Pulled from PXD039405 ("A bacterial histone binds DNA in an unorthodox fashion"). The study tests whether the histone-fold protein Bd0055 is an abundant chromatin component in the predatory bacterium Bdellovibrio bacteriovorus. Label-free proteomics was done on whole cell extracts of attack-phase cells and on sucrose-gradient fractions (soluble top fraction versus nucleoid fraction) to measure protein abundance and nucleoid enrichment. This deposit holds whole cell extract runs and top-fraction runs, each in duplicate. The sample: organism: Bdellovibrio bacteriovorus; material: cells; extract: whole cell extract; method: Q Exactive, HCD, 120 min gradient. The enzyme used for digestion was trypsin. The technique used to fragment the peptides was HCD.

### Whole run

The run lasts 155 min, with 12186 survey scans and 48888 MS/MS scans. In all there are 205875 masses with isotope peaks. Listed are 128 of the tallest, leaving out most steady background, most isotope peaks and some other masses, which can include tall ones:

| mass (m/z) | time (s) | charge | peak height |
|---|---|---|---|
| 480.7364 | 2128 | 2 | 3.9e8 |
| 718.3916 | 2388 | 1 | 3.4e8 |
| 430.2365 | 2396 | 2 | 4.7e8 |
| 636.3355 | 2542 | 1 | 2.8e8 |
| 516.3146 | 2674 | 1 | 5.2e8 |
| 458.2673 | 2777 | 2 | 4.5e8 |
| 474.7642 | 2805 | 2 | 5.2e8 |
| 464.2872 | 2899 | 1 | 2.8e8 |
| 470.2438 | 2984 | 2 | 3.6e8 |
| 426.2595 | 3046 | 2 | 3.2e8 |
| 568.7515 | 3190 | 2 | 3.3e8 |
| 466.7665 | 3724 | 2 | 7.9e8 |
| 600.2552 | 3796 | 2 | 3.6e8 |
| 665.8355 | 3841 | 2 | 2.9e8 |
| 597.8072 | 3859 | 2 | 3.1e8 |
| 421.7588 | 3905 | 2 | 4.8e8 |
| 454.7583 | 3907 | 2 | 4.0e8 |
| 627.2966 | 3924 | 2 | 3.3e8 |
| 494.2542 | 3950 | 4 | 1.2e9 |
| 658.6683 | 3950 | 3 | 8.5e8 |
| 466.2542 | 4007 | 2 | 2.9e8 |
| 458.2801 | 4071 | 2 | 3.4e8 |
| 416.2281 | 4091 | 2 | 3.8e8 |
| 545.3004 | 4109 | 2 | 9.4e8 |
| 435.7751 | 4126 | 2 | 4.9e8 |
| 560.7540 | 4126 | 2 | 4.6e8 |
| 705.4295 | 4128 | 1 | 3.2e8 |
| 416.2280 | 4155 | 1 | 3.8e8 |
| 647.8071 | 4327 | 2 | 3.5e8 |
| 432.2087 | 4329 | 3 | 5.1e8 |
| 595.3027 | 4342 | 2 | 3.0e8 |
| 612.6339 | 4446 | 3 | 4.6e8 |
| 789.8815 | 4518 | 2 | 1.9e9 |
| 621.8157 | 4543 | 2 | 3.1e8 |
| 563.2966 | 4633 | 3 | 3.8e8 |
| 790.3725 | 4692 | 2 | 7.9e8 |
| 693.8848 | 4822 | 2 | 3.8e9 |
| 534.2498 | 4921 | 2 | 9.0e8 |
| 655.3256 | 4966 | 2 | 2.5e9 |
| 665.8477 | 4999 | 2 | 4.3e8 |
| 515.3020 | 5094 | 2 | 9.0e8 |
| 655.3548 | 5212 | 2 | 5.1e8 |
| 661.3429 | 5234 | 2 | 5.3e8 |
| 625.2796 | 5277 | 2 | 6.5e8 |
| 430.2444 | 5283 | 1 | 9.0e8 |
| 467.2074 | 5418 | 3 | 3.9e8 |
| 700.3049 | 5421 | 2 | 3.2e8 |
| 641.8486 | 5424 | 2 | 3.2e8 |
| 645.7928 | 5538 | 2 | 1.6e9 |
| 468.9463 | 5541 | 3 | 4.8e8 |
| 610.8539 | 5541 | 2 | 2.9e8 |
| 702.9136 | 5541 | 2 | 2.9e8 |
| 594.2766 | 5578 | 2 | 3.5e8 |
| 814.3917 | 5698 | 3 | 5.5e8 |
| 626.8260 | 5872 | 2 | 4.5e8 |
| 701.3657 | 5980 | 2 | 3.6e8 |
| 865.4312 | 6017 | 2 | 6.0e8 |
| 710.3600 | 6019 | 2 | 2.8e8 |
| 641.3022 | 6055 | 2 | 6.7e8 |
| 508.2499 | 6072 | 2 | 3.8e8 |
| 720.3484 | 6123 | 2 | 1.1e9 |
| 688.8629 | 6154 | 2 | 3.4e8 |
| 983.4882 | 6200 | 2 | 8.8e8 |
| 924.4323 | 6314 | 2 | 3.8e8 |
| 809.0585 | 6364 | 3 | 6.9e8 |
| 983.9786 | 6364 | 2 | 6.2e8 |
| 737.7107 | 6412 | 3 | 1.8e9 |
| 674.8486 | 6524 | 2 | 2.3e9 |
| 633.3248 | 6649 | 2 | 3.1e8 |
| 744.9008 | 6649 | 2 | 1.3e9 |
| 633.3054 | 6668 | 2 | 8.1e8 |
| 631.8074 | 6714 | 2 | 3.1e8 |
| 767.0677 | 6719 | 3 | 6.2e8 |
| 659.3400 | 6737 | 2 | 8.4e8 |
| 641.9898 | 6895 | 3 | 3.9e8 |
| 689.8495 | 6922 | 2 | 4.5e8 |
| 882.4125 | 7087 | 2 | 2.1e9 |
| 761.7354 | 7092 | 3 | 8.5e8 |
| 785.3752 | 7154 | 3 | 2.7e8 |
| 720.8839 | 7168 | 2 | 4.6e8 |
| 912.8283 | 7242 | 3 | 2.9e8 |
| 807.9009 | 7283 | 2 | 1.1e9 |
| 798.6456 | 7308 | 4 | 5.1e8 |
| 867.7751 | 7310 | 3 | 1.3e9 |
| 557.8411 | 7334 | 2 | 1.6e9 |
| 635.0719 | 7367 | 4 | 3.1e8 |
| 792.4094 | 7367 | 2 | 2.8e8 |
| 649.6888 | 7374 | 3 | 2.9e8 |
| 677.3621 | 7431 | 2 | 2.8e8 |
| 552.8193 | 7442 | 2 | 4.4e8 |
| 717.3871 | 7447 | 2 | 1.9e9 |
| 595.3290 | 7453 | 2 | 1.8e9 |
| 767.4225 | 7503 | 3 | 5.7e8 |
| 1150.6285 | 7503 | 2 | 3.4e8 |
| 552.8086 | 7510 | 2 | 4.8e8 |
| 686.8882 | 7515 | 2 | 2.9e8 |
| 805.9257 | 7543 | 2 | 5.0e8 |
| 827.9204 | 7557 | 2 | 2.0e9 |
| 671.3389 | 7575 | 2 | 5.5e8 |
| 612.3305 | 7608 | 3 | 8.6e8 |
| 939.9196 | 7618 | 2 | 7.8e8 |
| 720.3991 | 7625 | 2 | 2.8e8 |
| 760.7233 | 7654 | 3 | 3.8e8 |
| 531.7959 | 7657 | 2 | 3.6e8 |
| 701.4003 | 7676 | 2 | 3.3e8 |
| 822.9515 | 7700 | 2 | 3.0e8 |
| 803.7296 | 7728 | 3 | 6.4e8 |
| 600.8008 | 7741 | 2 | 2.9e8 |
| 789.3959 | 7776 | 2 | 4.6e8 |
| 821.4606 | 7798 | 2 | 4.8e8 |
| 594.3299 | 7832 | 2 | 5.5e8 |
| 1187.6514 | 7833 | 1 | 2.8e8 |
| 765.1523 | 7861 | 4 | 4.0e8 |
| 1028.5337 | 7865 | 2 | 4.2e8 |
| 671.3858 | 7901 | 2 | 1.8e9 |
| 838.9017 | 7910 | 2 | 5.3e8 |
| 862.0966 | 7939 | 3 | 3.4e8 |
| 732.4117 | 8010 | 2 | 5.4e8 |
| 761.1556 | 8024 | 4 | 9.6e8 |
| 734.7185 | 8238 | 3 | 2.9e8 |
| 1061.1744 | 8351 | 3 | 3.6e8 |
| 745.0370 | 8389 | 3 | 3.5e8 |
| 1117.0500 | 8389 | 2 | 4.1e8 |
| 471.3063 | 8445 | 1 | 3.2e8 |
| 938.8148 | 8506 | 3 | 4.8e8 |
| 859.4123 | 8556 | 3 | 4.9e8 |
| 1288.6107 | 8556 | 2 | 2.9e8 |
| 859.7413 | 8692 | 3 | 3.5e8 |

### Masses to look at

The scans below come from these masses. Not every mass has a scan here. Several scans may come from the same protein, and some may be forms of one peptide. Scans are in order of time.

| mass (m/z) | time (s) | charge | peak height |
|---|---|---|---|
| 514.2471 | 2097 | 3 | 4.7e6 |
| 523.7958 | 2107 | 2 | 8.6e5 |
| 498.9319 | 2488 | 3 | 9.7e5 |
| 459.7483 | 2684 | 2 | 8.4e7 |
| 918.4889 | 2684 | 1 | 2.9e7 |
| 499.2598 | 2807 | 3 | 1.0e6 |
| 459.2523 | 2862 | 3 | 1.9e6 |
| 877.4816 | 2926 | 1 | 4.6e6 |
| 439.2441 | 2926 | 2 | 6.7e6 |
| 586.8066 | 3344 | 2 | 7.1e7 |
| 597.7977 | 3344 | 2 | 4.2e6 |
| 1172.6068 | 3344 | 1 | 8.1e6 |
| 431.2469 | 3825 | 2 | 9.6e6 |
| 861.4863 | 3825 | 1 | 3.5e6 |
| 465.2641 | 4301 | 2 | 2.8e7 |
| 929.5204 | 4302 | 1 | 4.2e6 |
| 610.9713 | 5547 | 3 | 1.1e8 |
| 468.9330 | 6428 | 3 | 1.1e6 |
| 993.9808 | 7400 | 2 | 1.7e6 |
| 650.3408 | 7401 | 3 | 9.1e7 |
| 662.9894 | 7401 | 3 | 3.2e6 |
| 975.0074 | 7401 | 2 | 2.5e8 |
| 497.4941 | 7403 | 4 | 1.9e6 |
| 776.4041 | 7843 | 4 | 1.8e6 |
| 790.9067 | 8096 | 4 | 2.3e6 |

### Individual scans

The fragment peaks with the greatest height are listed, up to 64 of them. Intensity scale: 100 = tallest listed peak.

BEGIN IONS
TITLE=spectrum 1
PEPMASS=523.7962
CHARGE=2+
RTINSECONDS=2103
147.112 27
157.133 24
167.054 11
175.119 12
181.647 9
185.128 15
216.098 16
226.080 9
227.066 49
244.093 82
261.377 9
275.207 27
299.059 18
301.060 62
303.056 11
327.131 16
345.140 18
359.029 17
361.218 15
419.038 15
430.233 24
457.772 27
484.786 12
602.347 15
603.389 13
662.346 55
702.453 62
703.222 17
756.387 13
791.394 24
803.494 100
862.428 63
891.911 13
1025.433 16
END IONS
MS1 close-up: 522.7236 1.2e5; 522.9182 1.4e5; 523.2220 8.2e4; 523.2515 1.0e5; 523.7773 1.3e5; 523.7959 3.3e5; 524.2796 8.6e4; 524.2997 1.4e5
Assignments: y(1) = 147.112, a(2) = 216.098, b(2)-H2O = 226.080, b(2)-NH3 = 227.066, b(2) = 244.093, y(2) = 275.207, b(3)-H2O = 327.131, b(3) = 345.140, y(8)-NH3^2 = 457.772, y(6) = 702.453, y(7) = 803.494
Candidate peptides: {"DQTSQIVKK": "probable"}

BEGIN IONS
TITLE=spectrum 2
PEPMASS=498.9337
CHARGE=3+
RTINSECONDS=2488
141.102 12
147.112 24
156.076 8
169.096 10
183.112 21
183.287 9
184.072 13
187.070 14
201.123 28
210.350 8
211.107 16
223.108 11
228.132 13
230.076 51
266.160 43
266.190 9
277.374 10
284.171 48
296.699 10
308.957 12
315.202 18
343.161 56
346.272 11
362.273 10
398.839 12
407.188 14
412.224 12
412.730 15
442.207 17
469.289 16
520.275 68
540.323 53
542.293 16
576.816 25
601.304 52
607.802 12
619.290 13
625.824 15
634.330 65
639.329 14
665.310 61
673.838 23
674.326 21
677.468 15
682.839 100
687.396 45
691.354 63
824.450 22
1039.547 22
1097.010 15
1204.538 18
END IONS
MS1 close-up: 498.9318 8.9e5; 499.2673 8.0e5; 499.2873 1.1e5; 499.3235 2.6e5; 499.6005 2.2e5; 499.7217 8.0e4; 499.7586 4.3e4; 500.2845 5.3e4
Assignments: y(1) = 147.112, b(2)-NH3 = 211.107, b(2) = 228.132, int(ND) = 230.076, y(2)-H2O = 266.160, y(2) = 284.171, b(3) = 343.161, y(6)^2 = 412.730, y(3) = 469.289, y(8)^2 = 520.275, y(4) = 540.323, y(9)^2 = 576.816, y(10)-NH3^2 = 625.824, y(10)^2 = 634.330, y(11)-NH3^2 = 682.839, y(5) = 687.396, y(11)^2 = 691.354, y(6) = 824.450, y(8) = 1039.547
Candidate peptides: {"INDLTNHFAK[+57.0215]HK": "probable"}

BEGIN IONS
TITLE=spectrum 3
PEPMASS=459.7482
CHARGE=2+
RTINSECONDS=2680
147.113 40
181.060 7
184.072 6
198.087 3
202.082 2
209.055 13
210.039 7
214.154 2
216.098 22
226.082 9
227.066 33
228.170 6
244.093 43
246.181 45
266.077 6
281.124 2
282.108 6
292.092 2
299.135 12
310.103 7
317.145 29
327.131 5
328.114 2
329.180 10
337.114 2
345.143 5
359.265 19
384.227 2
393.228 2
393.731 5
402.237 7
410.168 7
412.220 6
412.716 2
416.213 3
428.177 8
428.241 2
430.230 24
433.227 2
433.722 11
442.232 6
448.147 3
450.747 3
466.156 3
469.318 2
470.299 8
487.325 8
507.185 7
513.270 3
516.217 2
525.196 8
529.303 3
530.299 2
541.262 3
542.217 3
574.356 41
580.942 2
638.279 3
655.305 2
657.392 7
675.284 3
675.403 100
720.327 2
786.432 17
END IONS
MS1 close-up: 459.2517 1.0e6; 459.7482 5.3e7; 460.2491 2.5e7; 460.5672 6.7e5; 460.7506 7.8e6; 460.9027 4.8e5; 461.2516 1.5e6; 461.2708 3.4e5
Relative to scan 1, this peptide measures about 128.10 Da lighter. The peaks in common include scan 1's b(2), b(3) and y(1). Shifted by that mass: scan 1's y(6) to 574.356 (y(5) here), y(7) to 675.403 (y(6) here).
Assignments: y(1) = 147.113, a(2) = 216.098, b(2)-H2O = 226.082, b(2)-NH3 = 227.066, y(2)-H2O = 228.170, b(2) = 244.093, y(2) = 246.181, a(3) = 317.145, b(3)-H2O = 327.131, b(3)-NH3 = 328.114, int(SQI) = 329.180, b(3) = 345.143, y(3) = 359.265, y(7)-H2O^2 = 393.228, y(7)^2 = 402.237, int(TSQI) = 430.230, p-H2O^2 = 450.747, y(4)-NH3 = 470.299, y(4) = 487.325, b(5)-H2O = 542.217, y(5) = 574.356, b(6)-H2O = 655.305, y(6)-H2O = 657.392, y(6) = 675.403, y(7)-NH3 = 786.432
Candidate peptides: {"DQTSQIVK": "secure"}

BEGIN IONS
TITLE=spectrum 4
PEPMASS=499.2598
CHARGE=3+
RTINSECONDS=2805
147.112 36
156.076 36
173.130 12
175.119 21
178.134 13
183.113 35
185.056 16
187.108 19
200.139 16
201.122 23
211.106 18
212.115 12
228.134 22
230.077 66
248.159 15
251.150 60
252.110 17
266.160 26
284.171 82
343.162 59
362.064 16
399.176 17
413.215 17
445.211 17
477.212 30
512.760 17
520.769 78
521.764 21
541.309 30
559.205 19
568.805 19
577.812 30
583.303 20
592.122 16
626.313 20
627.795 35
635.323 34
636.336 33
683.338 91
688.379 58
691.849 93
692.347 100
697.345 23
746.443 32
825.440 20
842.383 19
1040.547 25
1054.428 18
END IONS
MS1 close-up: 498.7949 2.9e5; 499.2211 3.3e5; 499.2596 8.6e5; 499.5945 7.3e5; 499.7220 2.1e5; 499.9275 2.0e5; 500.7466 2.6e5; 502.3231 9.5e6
Relative to scan 2, the neutral mass is about 0.98 Da heavier. Recurring here: scan 2's b(2), b(3), y(1) and y(2). Moved by the same mass, divided by the ion's charge: scan 2's y(4) to 541.309, y(5) to 688.379, y(6) to 825.440, y(6)^2 to 413.215, y(8) to 1040.547.
Assignments: y(1) = 147.112, a(2) = 200.139, b(2)-NH3 = 211.106, b(2) = 228.134, int(ND) = 230.077, int(NH) = 252.110, y(2)-H2O = 266.160, y(2) = 284.171, b(3) = 343.162, int(NHF) = 399.176, y(6)^2 = 413.215, y(8)^2 = 520.769, y(4) = 541.309, y(9)-NH3^2 = 568.805, y(10)-NH3^2 = 626.313, y(11)-NH3^2 = 683.338, y(5) = 688.379, y(11)^2 = 691.849, y(11)^2 iso1 = 692.347, y(6) = 825.440, y(8) = 1040.547
Candidate peptides: {"INDLTNHFAK[+58.0055]HK": "favoured"}

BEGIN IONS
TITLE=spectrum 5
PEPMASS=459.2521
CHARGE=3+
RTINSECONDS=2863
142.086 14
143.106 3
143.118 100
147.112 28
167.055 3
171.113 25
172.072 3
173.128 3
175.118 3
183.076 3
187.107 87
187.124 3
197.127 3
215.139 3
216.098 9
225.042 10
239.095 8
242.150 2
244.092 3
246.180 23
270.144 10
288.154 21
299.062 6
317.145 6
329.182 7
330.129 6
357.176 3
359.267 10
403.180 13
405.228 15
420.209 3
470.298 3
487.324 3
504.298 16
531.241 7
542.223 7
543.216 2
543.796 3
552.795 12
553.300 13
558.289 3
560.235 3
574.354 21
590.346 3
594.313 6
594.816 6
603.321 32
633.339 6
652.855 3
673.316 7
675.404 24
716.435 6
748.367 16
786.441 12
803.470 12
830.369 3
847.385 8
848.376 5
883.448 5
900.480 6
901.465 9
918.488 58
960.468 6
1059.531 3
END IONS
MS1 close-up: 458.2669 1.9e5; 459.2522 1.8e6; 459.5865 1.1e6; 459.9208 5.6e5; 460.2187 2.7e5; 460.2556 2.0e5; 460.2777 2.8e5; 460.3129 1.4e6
Against scan 3, the neutral mass is about 457.25 Da heavier. Recurring here: scan 3's y(1), y(2), y(3), y(4), y(5) and y(6).
Assignments: a(2) = 143.118, y(1) = 147.112, b(2) = 171.113, int(SQ) = 216.098, int(QI) = 242.150, int(DQ) = 244.092, y(2) = 246.180, int(TK[+58.0055]-H2O) = 270.144, int(TK[+58.0055]) = 288.154, int(QTS) = 317.145, int(SQI) = 329.182, y(3) = 359.267, int(TK[+58.0055]D) = 403.180, y(4)-NH3 = 470.298, y(4) = 487.324, int(TK[+58.0055]DQ) = 531.241, y(9)-H2O^2 = 543.796, y(9)^2 = 552.795, y(9)^2 iso1 = 553.300, y(5) = 574.354, y(10)-H2O^2 = 594.313, y(10)-H2O^2 iso1 = 594.816, y(10)^2 = 603.321, y(11)^2 = 652.855, y(6) = 675.404, y(7)-NH3 = 786.441, y(8)-H2O = 900.480, y(8)-NH3 = 901.465, y(8) = 918.488
Candidate peptides: {"AVTK[+58.0055]DQTSQIVK": "favoured"}

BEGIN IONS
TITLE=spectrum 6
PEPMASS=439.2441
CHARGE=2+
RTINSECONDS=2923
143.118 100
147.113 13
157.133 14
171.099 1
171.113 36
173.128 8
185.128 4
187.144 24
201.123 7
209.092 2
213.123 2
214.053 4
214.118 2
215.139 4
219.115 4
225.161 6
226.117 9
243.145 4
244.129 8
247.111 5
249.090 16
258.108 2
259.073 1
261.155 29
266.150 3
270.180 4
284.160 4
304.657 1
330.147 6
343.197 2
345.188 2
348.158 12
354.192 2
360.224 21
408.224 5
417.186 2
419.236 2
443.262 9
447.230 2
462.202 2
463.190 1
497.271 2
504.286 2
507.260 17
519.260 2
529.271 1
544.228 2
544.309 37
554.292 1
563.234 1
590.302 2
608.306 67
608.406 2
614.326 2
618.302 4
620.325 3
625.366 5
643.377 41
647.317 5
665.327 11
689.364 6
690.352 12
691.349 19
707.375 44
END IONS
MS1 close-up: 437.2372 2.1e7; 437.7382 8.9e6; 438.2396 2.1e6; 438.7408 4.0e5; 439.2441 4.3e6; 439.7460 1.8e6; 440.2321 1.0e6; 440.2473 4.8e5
Assignments: a(2) = 143.118, y(1) = 147.113, b(2) = 171.113, int(VT-CO) = 173.128, int(VT) = 201.123, int(VN) = 214.118, int(M[+15.9949]V-CO) = 219.115, y(2)-H2O = 243.145, y(2)-NH3 = 244.129, int(M[+15.9949]V) = 247.111, int(TM[+15.9949]) = 249.090, y(2) = 261.155, b(3) = 270.180, y(5)^2 = 304.657, int(VTM[+15.9949]-H2O) = 330.147, y(3)-NH3 = 343.197, y(6)-H2O^2 = 345.188, int(VTM[+15.9949]) = 348.158, y(6)^2 = 354.192, y(3) = 360.224, y(4)-CH4SO = 443.262, int(VTM[+15.9949]V) = 447.230, int(TM[+15.9949]VN) = 462.202, y(4) = 507.260, y(5)-CH4SO = 544.309, y(5)-H2O = 590.302, y(5) = 608.306, y(6)-CH4SO = 643.377, y(6)-H2O = 689.364, y(6)-NH3 = 690.352, y(6) = 707.375
Candidate peptides: {"GLVTM[+15.9949]VNK": "secure"}

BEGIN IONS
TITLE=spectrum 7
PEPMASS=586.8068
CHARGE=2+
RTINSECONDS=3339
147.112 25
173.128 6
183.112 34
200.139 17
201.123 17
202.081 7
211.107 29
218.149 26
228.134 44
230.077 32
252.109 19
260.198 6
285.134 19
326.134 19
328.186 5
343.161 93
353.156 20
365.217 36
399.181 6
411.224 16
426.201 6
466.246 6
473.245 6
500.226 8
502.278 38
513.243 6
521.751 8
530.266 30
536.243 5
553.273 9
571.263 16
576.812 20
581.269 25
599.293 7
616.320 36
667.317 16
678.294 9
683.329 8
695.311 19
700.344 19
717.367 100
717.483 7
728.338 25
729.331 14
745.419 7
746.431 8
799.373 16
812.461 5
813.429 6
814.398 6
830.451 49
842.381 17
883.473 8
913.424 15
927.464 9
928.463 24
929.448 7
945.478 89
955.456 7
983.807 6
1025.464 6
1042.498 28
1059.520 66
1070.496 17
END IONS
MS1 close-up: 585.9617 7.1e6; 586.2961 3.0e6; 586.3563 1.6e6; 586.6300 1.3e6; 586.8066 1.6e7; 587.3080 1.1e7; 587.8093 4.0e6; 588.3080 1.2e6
Compared with scan 2, the neutral mass is about 322.18 Da lighter. Recurring here: scan 2's b(2), b(3) and y(1). Moved by the same mass, divided by the ion's charge: that scan's y(4) to 218.149 (y(2) here), y(5) to 365.217 (y(3) here), y(6) to 502.278 (y(4) here), y(8) to 717.367 (y(6) here), y(10)^2 to 473.245 (y(8)^2 here).
Assignments: y(1) = 147.112, a(2) = 200.139, y(2)-NH3 = 201.123, int(ND-CO) = 202.081, b(2)-NH3 = 211.107, y(2) = 218.149, b(2) = 228.134, int(ND) = 230.077, int(NH) = 252.109, int(HF) = 285.134, b(3)-NH3 = 326.134, b(3) = 343.161, int(TNH) = 353.156, y(3) = 365.217, y(8)^2 = 473.245, int(TNHF) = 500.226, y(4) = 502.278, y(9)-NH3^2 = 521.751, y(9)^2 = 530.266, y(5)-NH3 = 599.293, y(5) = 616.320, y(6)-NH3 = 700.344, y(6) = 717.367, y(7)-NH3 = 813.429, y(7) = 830.451, y(8)-H2O = 927.464, y(8) = 945.478, b(8) = 955.456, y(9)-NH3 = 1042.498, y(9) = 1059.520
Candidate peptides: {"INDLTNHFAK": "secure"}

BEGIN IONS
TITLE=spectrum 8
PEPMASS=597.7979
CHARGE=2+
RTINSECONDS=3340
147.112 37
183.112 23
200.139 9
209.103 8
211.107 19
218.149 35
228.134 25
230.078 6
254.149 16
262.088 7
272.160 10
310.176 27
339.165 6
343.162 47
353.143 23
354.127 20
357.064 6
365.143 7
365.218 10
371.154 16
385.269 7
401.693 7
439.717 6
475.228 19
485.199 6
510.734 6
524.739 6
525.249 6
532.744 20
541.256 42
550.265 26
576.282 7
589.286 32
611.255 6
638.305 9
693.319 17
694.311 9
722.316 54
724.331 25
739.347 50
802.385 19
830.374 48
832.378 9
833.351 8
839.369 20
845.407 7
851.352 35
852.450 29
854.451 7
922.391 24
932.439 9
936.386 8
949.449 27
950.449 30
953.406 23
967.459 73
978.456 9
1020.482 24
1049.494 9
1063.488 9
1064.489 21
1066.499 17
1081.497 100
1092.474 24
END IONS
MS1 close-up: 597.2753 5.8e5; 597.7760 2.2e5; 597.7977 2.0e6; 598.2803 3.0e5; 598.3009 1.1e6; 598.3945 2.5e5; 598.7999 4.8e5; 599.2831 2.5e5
Assignments: -
Candidate peptides: none found

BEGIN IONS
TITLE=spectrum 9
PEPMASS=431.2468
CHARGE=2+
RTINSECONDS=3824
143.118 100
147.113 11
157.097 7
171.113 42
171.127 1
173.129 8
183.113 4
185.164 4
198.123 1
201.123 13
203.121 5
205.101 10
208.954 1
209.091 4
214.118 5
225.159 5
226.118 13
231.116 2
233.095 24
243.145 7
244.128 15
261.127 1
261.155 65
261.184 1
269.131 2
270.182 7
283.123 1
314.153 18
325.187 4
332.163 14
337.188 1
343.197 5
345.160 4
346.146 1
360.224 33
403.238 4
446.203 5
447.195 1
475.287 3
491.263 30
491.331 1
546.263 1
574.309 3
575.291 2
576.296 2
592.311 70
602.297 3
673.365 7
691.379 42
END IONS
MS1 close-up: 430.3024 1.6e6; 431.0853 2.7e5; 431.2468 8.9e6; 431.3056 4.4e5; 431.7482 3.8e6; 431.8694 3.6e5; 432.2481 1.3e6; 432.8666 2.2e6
Relative to scan 6, the neutral mass is about 15.99 Da lighter. Shared peaks include that scan's b(2), b(3), y(1), y(2) and y(3). Shifted by that mass: that scan's y(4) to 491.263, y(5) to 592.311, y(6) to 691.379.
Assignments: a(2) = 143.118, y(1) = 147.113, b(2) = 171.113, int(VT-CO) = 173.129, int(VT-H2O) = 183.113, int(VT) = 201.123, int(MV-CO) = 203.121, int(TM-CO) = 205.101, int(VN) = 214.118, int(MV) = 231.116, int(TM) = 233.095, y(2)-H2O = 243.145, y(2)-NH3 = 244.128, y(2) = 261.155, b(3) = 270.182, int(VTM-H2O) = 314.153, int(VTM) = 332.163, y(6)-H2O^2 = 337.188, y(3)-NH3 = 343.197, int(MVN) = 345.160, y(3) = 360.224, int(TMVN) = 446.203, y(4) = 491.263, y(5)-NH3 = 575.291, y(5) = 592.311, y(6)-H2O = 673.365, y(6) = 691.379
Candidate peptides: {"GLVTMVNK": "secure"}

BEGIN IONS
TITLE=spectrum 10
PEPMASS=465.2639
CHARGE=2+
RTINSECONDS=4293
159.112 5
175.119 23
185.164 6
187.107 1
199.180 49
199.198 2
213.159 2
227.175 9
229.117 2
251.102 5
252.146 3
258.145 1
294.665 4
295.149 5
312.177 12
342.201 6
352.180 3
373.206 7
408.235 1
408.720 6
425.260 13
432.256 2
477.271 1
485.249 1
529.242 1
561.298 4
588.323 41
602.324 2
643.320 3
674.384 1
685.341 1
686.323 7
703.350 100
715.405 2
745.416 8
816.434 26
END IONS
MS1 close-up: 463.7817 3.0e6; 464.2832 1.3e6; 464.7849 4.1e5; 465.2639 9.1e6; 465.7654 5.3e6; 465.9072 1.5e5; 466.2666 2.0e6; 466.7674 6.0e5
Assignments: y(1) = 175.119, a(2) = 199.180, b(2) = 227.175, int(LD) = 229.117, y(4)^2 = 294.665, y(2)-NH3 = 295.149, y(2) = 312.177, b(3) = 342.201, y(5)^2 = 352.180, y(3)-NH3 = 408.235, y(6)^2 = 408.720, y(3) = 425.260, int(DYLH) = 529.242, y(4) = 588.323, y(5)-H2O = 685.341, y(5)-NH3 = 686.323, y(5) = 703.350, y(6) = 816.434
Candidate peptides: {"LLDYLHR": "secure"}

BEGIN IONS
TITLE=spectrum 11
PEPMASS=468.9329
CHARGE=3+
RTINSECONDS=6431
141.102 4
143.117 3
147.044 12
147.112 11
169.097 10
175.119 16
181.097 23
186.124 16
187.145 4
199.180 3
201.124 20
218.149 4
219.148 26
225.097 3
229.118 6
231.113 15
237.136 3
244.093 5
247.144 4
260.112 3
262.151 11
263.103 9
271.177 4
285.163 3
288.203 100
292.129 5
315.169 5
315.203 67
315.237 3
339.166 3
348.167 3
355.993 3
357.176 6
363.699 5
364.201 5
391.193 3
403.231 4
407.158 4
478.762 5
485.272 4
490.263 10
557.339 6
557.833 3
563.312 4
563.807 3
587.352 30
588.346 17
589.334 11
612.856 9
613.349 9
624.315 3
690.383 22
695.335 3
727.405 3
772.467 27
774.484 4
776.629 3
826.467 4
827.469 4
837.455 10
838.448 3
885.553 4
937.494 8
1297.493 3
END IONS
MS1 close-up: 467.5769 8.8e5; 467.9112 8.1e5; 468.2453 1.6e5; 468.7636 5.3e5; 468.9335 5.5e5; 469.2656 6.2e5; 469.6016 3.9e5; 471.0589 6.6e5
Assignments: y(1) = 175.119, y(2)-NH3 = 271.177, y(2) = 288.203, b(2) = 292.129, int(QDL) = 357.176, y(3) = 403.231, b(3) = 407.158, int(K[+57.0215]ALD) = 485.272, y(9)^2 = 557.339, y(5) = 587.352, y(10)-NH3^2 = 612.856, y(6) = 772.467, y(7) = 885.553
Candidate peptides: {"YQDLIK[+57.0215]ALDIR": "probable"}

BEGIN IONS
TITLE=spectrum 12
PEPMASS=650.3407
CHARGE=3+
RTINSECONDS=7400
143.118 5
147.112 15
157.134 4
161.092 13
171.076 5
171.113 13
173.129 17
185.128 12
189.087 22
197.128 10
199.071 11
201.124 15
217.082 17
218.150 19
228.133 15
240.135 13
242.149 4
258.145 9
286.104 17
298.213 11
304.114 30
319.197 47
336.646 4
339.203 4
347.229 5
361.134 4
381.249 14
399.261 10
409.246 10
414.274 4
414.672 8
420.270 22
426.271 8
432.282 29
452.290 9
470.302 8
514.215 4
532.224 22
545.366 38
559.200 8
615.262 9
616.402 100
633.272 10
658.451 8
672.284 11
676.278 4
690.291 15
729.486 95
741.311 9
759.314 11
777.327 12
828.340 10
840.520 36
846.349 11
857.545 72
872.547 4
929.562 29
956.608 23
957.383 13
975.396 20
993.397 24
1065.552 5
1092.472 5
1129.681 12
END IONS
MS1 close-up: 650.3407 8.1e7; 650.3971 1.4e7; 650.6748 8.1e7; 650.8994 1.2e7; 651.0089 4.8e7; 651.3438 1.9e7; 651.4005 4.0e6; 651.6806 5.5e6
Assignments: y(1) = 147.112, int(IA-CO) = 157.134, a(2) = 161.092, b(2)-H2O = 171.076, int(IA) = 185.128, b(2) = 189.087, int(DT-H2O) = 199.071, y(2)-NH3 = 201.124, int(DT) = 217.082, y(2) = 218.150, int(VQ) = 228.133, int(QI) = 242.149, b(3)-H2O = 286.104, int(IAL) = 298.213, b(3) = 304.114, y(3) = 319.197, int(DTGS) = 361.134, int(ALLT) = 399.261, y(4)-H2O = 414.274, y(8)-H2O^2 = 420.270, int(QIAL) = 426.271, y(4) = 432.282, y(9)-NH3^2 = 470.302, b(5)-H2O = 514.215, b(5) = 532.224, y(5) = 545.366, b(6)-H2O = 615.262, y(6) = 616.402, b(6) = 633.272, b(7)-H2O = 672.284, b(7) = 690.291, y(7) = 729.486, b(8)-H2O = 759.314, b(8) = 777.327, y(8)-NH3 = 840.520, b(9)-H2O = 846.349, y(8) = 857.545, y(9) = 956.608, b(10)-H2O = 975.396, b(10) = 993.397, b(11) = 1092.472
Candidate peptides: {"TSDLDTGSSEVQIALLTAK": "secure"}
Further peaks fit a co-eluting peptide: VASIGDVIVVSIK [z=2] - b(2) = 171.113, b(3) = 258.145, y(3) = 347.229, y(6) = 658.451, y(8) = 872.547, y(9) = 929.562, y(11) = 1129.681

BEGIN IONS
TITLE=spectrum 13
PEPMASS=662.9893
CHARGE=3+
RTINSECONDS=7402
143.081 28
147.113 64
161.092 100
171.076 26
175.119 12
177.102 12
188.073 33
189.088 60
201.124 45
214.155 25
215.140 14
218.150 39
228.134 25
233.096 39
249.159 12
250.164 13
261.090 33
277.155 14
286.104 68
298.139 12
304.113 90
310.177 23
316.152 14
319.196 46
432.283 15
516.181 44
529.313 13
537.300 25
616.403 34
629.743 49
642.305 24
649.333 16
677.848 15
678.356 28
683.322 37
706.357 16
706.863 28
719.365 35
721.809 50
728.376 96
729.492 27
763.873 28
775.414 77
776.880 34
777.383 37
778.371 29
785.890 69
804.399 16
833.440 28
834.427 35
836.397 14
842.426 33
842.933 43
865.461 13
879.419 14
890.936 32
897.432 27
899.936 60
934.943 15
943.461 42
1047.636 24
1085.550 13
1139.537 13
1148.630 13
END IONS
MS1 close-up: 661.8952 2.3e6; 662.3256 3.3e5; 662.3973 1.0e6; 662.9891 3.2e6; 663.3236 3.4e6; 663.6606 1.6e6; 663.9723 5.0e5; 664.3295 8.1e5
Against scan 12, the neutral mass is about 37.95 Da heavier. The peaks in common include scan 12's b(2), b(3), y(1), y(2), y(3), y(4), y(6) and y(7).
Assignments: y(1) = 147.113, a(2) = 161.092, b(2)-H2O = 171.076, b(2) = 189.088, y(2)-NH3 = 201.124, int(LT) = 215.140, y(2) = 218.150, int(VQ) = 228.134, b(3)-H2O = 286.104, int(SDL-H2O) = 298.139, b(3) = 304.113, int(SDL) = 316.152, y(3) = 319.196, y(4) = 432.283, y(6) = 616.403, y(12)^2 = 649.333, y(13)^2 = 677.848, y(14)-H2O^2 = 719.365, y(14)^2 = 728.376, y(7) = 729.492, y(15)-H2O^2 = 776.880, y(15)-NH3^2 = 777.383, y(15)^2 = 785.890, y(16)^2 = 842.426, y(16)^2 iso1 = 842.933, y(17)-H2O^2 = 890.936, y(17)^2 = 899.936, y(18)-NH3^2 = 934.943, y(18)^2 = 943.461
Candidate peptides: {"TSDLDTGSSEVQIALLTAK and a calcium ion in place of two protons (+37.947 Da), position not fixed by the fragments": "probable"}

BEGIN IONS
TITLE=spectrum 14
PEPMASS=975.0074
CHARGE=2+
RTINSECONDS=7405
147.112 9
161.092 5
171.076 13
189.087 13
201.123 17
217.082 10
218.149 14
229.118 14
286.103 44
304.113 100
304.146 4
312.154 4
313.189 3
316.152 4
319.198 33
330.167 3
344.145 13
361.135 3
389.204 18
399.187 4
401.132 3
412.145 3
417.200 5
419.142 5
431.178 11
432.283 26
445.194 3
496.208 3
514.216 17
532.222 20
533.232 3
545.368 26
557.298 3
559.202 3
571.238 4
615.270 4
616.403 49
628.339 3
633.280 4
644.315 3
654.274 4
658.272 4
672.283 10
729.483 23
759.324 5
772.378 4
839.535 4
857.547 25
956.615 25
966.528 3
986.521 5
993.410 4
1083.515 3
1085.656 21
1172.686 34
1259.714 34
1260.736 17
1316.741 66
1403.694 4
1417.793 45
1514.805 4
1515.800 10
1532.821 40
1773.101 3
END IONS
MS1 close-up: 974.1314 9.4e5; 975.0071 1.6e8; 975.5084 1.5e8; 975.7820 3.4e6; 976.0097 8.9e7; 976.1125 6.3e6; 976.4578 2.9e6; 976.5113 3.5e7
The same neutral mass as scan 12, in a different charge state and at about the same time. Shared peaks include scan 12's y(2), y(3), y(4), y(5), y(6), y(7), y(8) and y(9).
Assignments: y(1) = 147.112, a(2) = 161.092, b(2)-H2O = 171.076, b(2) = 189.087, y(2)-NH3 = 201.123, int(DT) = 217.082, y(2) = 218.149, int(DL) = 229.118, b(3)-H2O = 286.103, b(3) = 304.113, int(LDT-H2O) = 312.154, int(QIA) = 313.189, int(SDL) = 316.152, y(3) = 319.198, int(LDT) = 330.167, int(DLD) = 344.145, int(DTGS) = 361.135, a(4) = 389.204, b(4)-H2O = 399.187, b(4) = 417.200, int(SDLD) = 431.178, y(4) = 432.283, int(DLDT) = 445.194, b(5)-H2O = 514.216, b(5) = 532.222, y(5) = 545.368, b(6)-H2O = 615.270, y(6) = 616.403, b(6) = 633.280, b(7)-H2O = 672.283, y(7) = 729.483, b(8)-H2O = 759.324, y(8)-H2O = 839.535, y(8) = 857.547, y(9) = 956.615, b(10) = 993.410, y(10) = 1085.656, y(11) = 1172.686, y(12) = 1259.714, y(13) = 1316.741, y(14) = 1417.793, y(15)-H2O = 1514.805, y(15)-NH3 = 1515.800, y(15) = 1532.821
Candidate peptides: {"TSDLDTGSSEVQIALLTAK": "secure"}

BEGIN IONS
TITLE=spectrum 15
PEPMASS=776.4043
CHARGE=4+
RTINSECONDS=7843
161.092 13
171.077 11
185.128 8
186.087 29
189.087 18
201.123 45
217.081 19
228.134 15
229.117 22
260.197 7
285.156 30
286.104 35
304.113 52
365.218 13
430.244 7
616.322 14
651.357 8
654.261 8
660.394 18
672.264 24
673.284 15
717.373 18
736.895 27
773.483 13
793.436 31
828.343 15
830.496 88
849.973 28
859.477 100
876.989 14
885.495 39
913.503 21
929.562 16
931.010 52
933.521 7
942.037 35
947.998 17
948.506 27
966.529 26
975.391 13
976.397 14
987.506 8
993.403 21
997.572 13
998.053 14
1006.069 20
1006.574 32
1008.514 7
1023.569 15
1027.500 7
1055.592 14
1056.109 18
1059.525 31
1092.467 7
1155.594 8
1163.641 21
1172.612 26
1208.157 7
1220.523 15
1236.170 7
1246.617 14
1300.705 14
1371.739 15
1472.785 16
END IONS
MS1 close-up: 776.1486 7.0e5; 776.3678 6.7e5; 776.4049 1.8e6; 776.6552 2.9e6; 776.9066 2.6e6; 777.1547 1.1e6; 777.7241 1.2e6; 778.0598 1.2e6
Relative to scan 12, the neutral mass is about 1153.59 Da heavier. Recurring here: that scan's b(2), b(3), b(10) and b(11). Shifted by that mass: that scan's y(1) to 1300.705 (y(11) here), y(2) to 1371.739 (y(12) here), y(3) to 1472.785 (y(13) here).
Assignments: a(2) = 161.092, b(2)-H2O = 171.077, int(IA) = 185.128, b(2) = 189.087, y(2)-NH3 = 201.123, int(DT) = 217.081, int(VQ) = 228.134, int(DL) = 229.117, b(3)-H2O = 286.104, b(3) = 304.113, y(3) = 365.218, y(5) = 616.322, y(6) = 717.373, y(13)^2 = 736.895, y(14)^2 = 793.436, y(15)^2 = 849.973, y(16)-NH3^2 = 876.989, y(16)^2 = 885.495, y(17)-NH3^2 = 933.521, y(17)^2 = 942.037, b(10)-H2O = 975.391, b(10)-H2O iso1 = 976.397, b(10) = 993.403, y(18)^2 = 1006.069, y(18)^2 iso1 = 1006.574, y(19)^2 = 1055.592, y(9) = 1059.525, b(11) = 1092.467, y(10)-NH3 = 1155.594, y(21)^2 = 1163.641, y(10) = 1172.612, b(12) = 1220.523, y(11) = 1300.705, y(12) = 1371.739, y(13) = 1472.785
Candidate peptides: {"TSDLDTGSSEVQIALLTAKINDLTNHFAK": "secure"}

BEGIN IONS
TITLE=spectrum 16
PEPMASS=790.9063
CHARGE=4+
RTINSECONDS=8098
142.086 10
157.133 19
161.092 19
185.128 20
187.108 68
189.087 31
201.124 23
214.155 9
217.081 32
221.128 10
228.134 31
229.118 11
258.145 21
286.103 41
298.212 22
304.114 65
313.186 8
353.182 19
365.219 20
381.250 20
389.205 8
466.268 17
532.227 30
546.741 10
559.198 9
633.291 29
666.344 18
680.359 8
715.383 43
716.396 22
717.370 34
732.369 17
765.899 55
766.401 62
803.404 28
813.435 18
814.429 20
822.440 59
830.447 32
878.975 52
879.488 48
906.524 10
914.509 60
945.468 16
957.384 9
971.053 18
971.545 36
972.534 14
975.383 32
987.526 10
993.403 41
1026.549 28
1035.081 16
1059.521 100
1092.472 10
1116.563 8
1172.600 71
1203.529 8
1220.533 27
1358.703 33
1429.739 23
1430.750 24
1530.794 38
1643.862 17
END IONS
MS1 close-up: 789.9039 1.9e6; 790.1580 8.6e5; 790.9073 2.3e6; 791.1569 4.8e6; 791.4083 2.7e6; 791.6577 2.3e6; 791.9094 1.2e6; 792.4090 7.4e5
Against scan 15, this peptide measures about 58.01 Da heavier. Recurring here: scan 15's b(3), b(10), b(11), b(12), y(3), y(6), y(9) and y(10). Moved by the same mass, divided by the ion's charge: scan 15's y(11) to 1358.703, y(12) to 1429.739, y(13) to 1530.794, y(13)^2 to 765.899, y(14)^2 to 822.440.
Assignments: int(IA-CO) = 157.133, a(2) = 161.092, int(IA) = 185.128, b(2) = 189.087, y(2)-NH3 = 201.124, int(DT) = 217.081, int(VQ) = 228.134, int(DL) = 229.118, int(AK[+58.0055]) = 258.145, b(3)-H2O = 286.103, int(IAL) = 298.212, b(3) = 304.114, int(QIA) = 313.186, y(3) = 365.219, b(5) = 532.227, y(12)^2 = 715.383, y(6) = 717.370, y(13)^2 = 765.899, y(13)^2 iso1 = 766.401, y(7)-NH3 = 813.435, y(14)^2 = 822.440, y(7) = 830.447, y(15)^2 = 878.975, y(16)^2 = 914.509, y(8) = 945.468, y(17)^2 = 971.053, b(10)-H2O = 975.383, b(10) = 993.403, y(18)-NH3^2 = 1026.549, y(18)^2 = 1035.081, y(9) = 1059.521, b(11) = 1092.472, y(10) = 1172.600, b(12) = 1220.533, y(11) = 1358.703, y(12) = 1429.739, y(12) iso1 = 1430.750, y(13) = 1530.794, y(14) = 1643.862
Candidate peptides: {"TSDLDTGSSEVQIALLTAK[+58.0055]INDLTNHFAK": "favoured"}

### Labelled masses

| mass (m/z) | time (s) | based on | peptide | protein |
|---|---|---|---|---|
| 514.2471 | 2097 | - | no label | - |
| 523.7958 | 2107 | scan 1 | DQTSQIVKK | rpsO |
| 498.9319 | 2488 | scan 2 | INDLTNHFAK[+57.0215]HK | rpsO |
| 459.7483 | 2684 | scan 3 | DQTSQIVK | rpsO |
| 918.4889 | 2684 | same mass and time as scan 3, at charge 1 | DQTSQIVK | rpsO |
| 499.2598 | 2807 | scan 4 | INDLTNHFAK[+58.0055]HK (uncertain) | rpsO, if the peptide is right |
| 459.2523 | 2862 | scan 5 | AVTK[+58.0055]DQTSQIVK (uncertain) | rpsO, if the peptide is right |
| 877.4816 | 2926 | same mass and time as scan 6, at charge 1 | GLVTM[+15.9949]VNK | rpsO |
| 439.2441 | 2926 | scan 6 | GLVTM[+15.9949]VNK | rpsO |
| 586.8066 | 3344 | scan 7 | INDLTNHFAK | rpsO |
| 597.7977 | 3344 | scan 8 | no label | - |
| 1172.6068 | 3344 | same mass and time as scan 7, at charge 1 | INDLTNHFAK | rpsO |
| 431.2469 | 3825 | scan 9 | GLVTMVNK | rpsO |
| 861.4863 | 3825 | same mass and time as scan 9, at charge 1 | GLVTMVNK | rpsO |
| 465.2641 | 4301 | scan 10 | LLDYLHR | rpsO |
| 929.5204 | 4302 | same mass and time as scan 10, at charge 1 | LLDYLHR | rpsO |
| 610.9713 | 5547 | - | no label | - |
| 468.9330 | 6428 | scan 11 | YQDLIK[+57.0215]ALDIR | rpsO |
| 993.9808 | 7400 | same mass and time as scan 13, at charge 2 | TSDLDTGSSEVQIALLTAK with a calcium ion in place of two protons (+37.947 Da) (unlocalised) | rpsO |
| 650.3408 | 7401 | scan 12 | TSDLDTGSSEVQIALLTAK | rpsO |
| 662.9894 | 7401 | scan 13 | TSDLDTGSSEVQIALLTAK plus a calcium ion in place of two protons (+37.947 Da), site not determined | rpsO |
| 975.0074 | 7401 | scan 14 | TSDLDTGSSEVQIALLTAK | rpsO |
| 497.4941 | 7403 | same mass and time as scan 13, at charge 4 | TSDLDTGSSEVQIALLTAK + a calcium ion in place of two protons (+37.947 Da) (site open) | rpsO |
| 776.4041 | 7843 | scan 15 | TSDLDTGSSEVQIALLTAKINDLTNHFAK | rpsO |
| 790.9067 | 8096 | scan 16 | TSDLDTGSSEVQIALLTAK[+58.0055]INDLTNHFAK (uncertain) | rpsO, if the peptide is right |

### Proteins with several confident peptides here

- Scans 1, 2, 3, 6, 7, 9, 10, 11, 12, 13, 14 and 15: 9 peptides of Small ribosomal subunit protein uS15 (rpsO, Q6MMS3). These scans cover residues 6-14, 17-47, 55-62, 66-72 and 78-88 of its 89 residues. Scans 4, 5 and 16 may belong here too.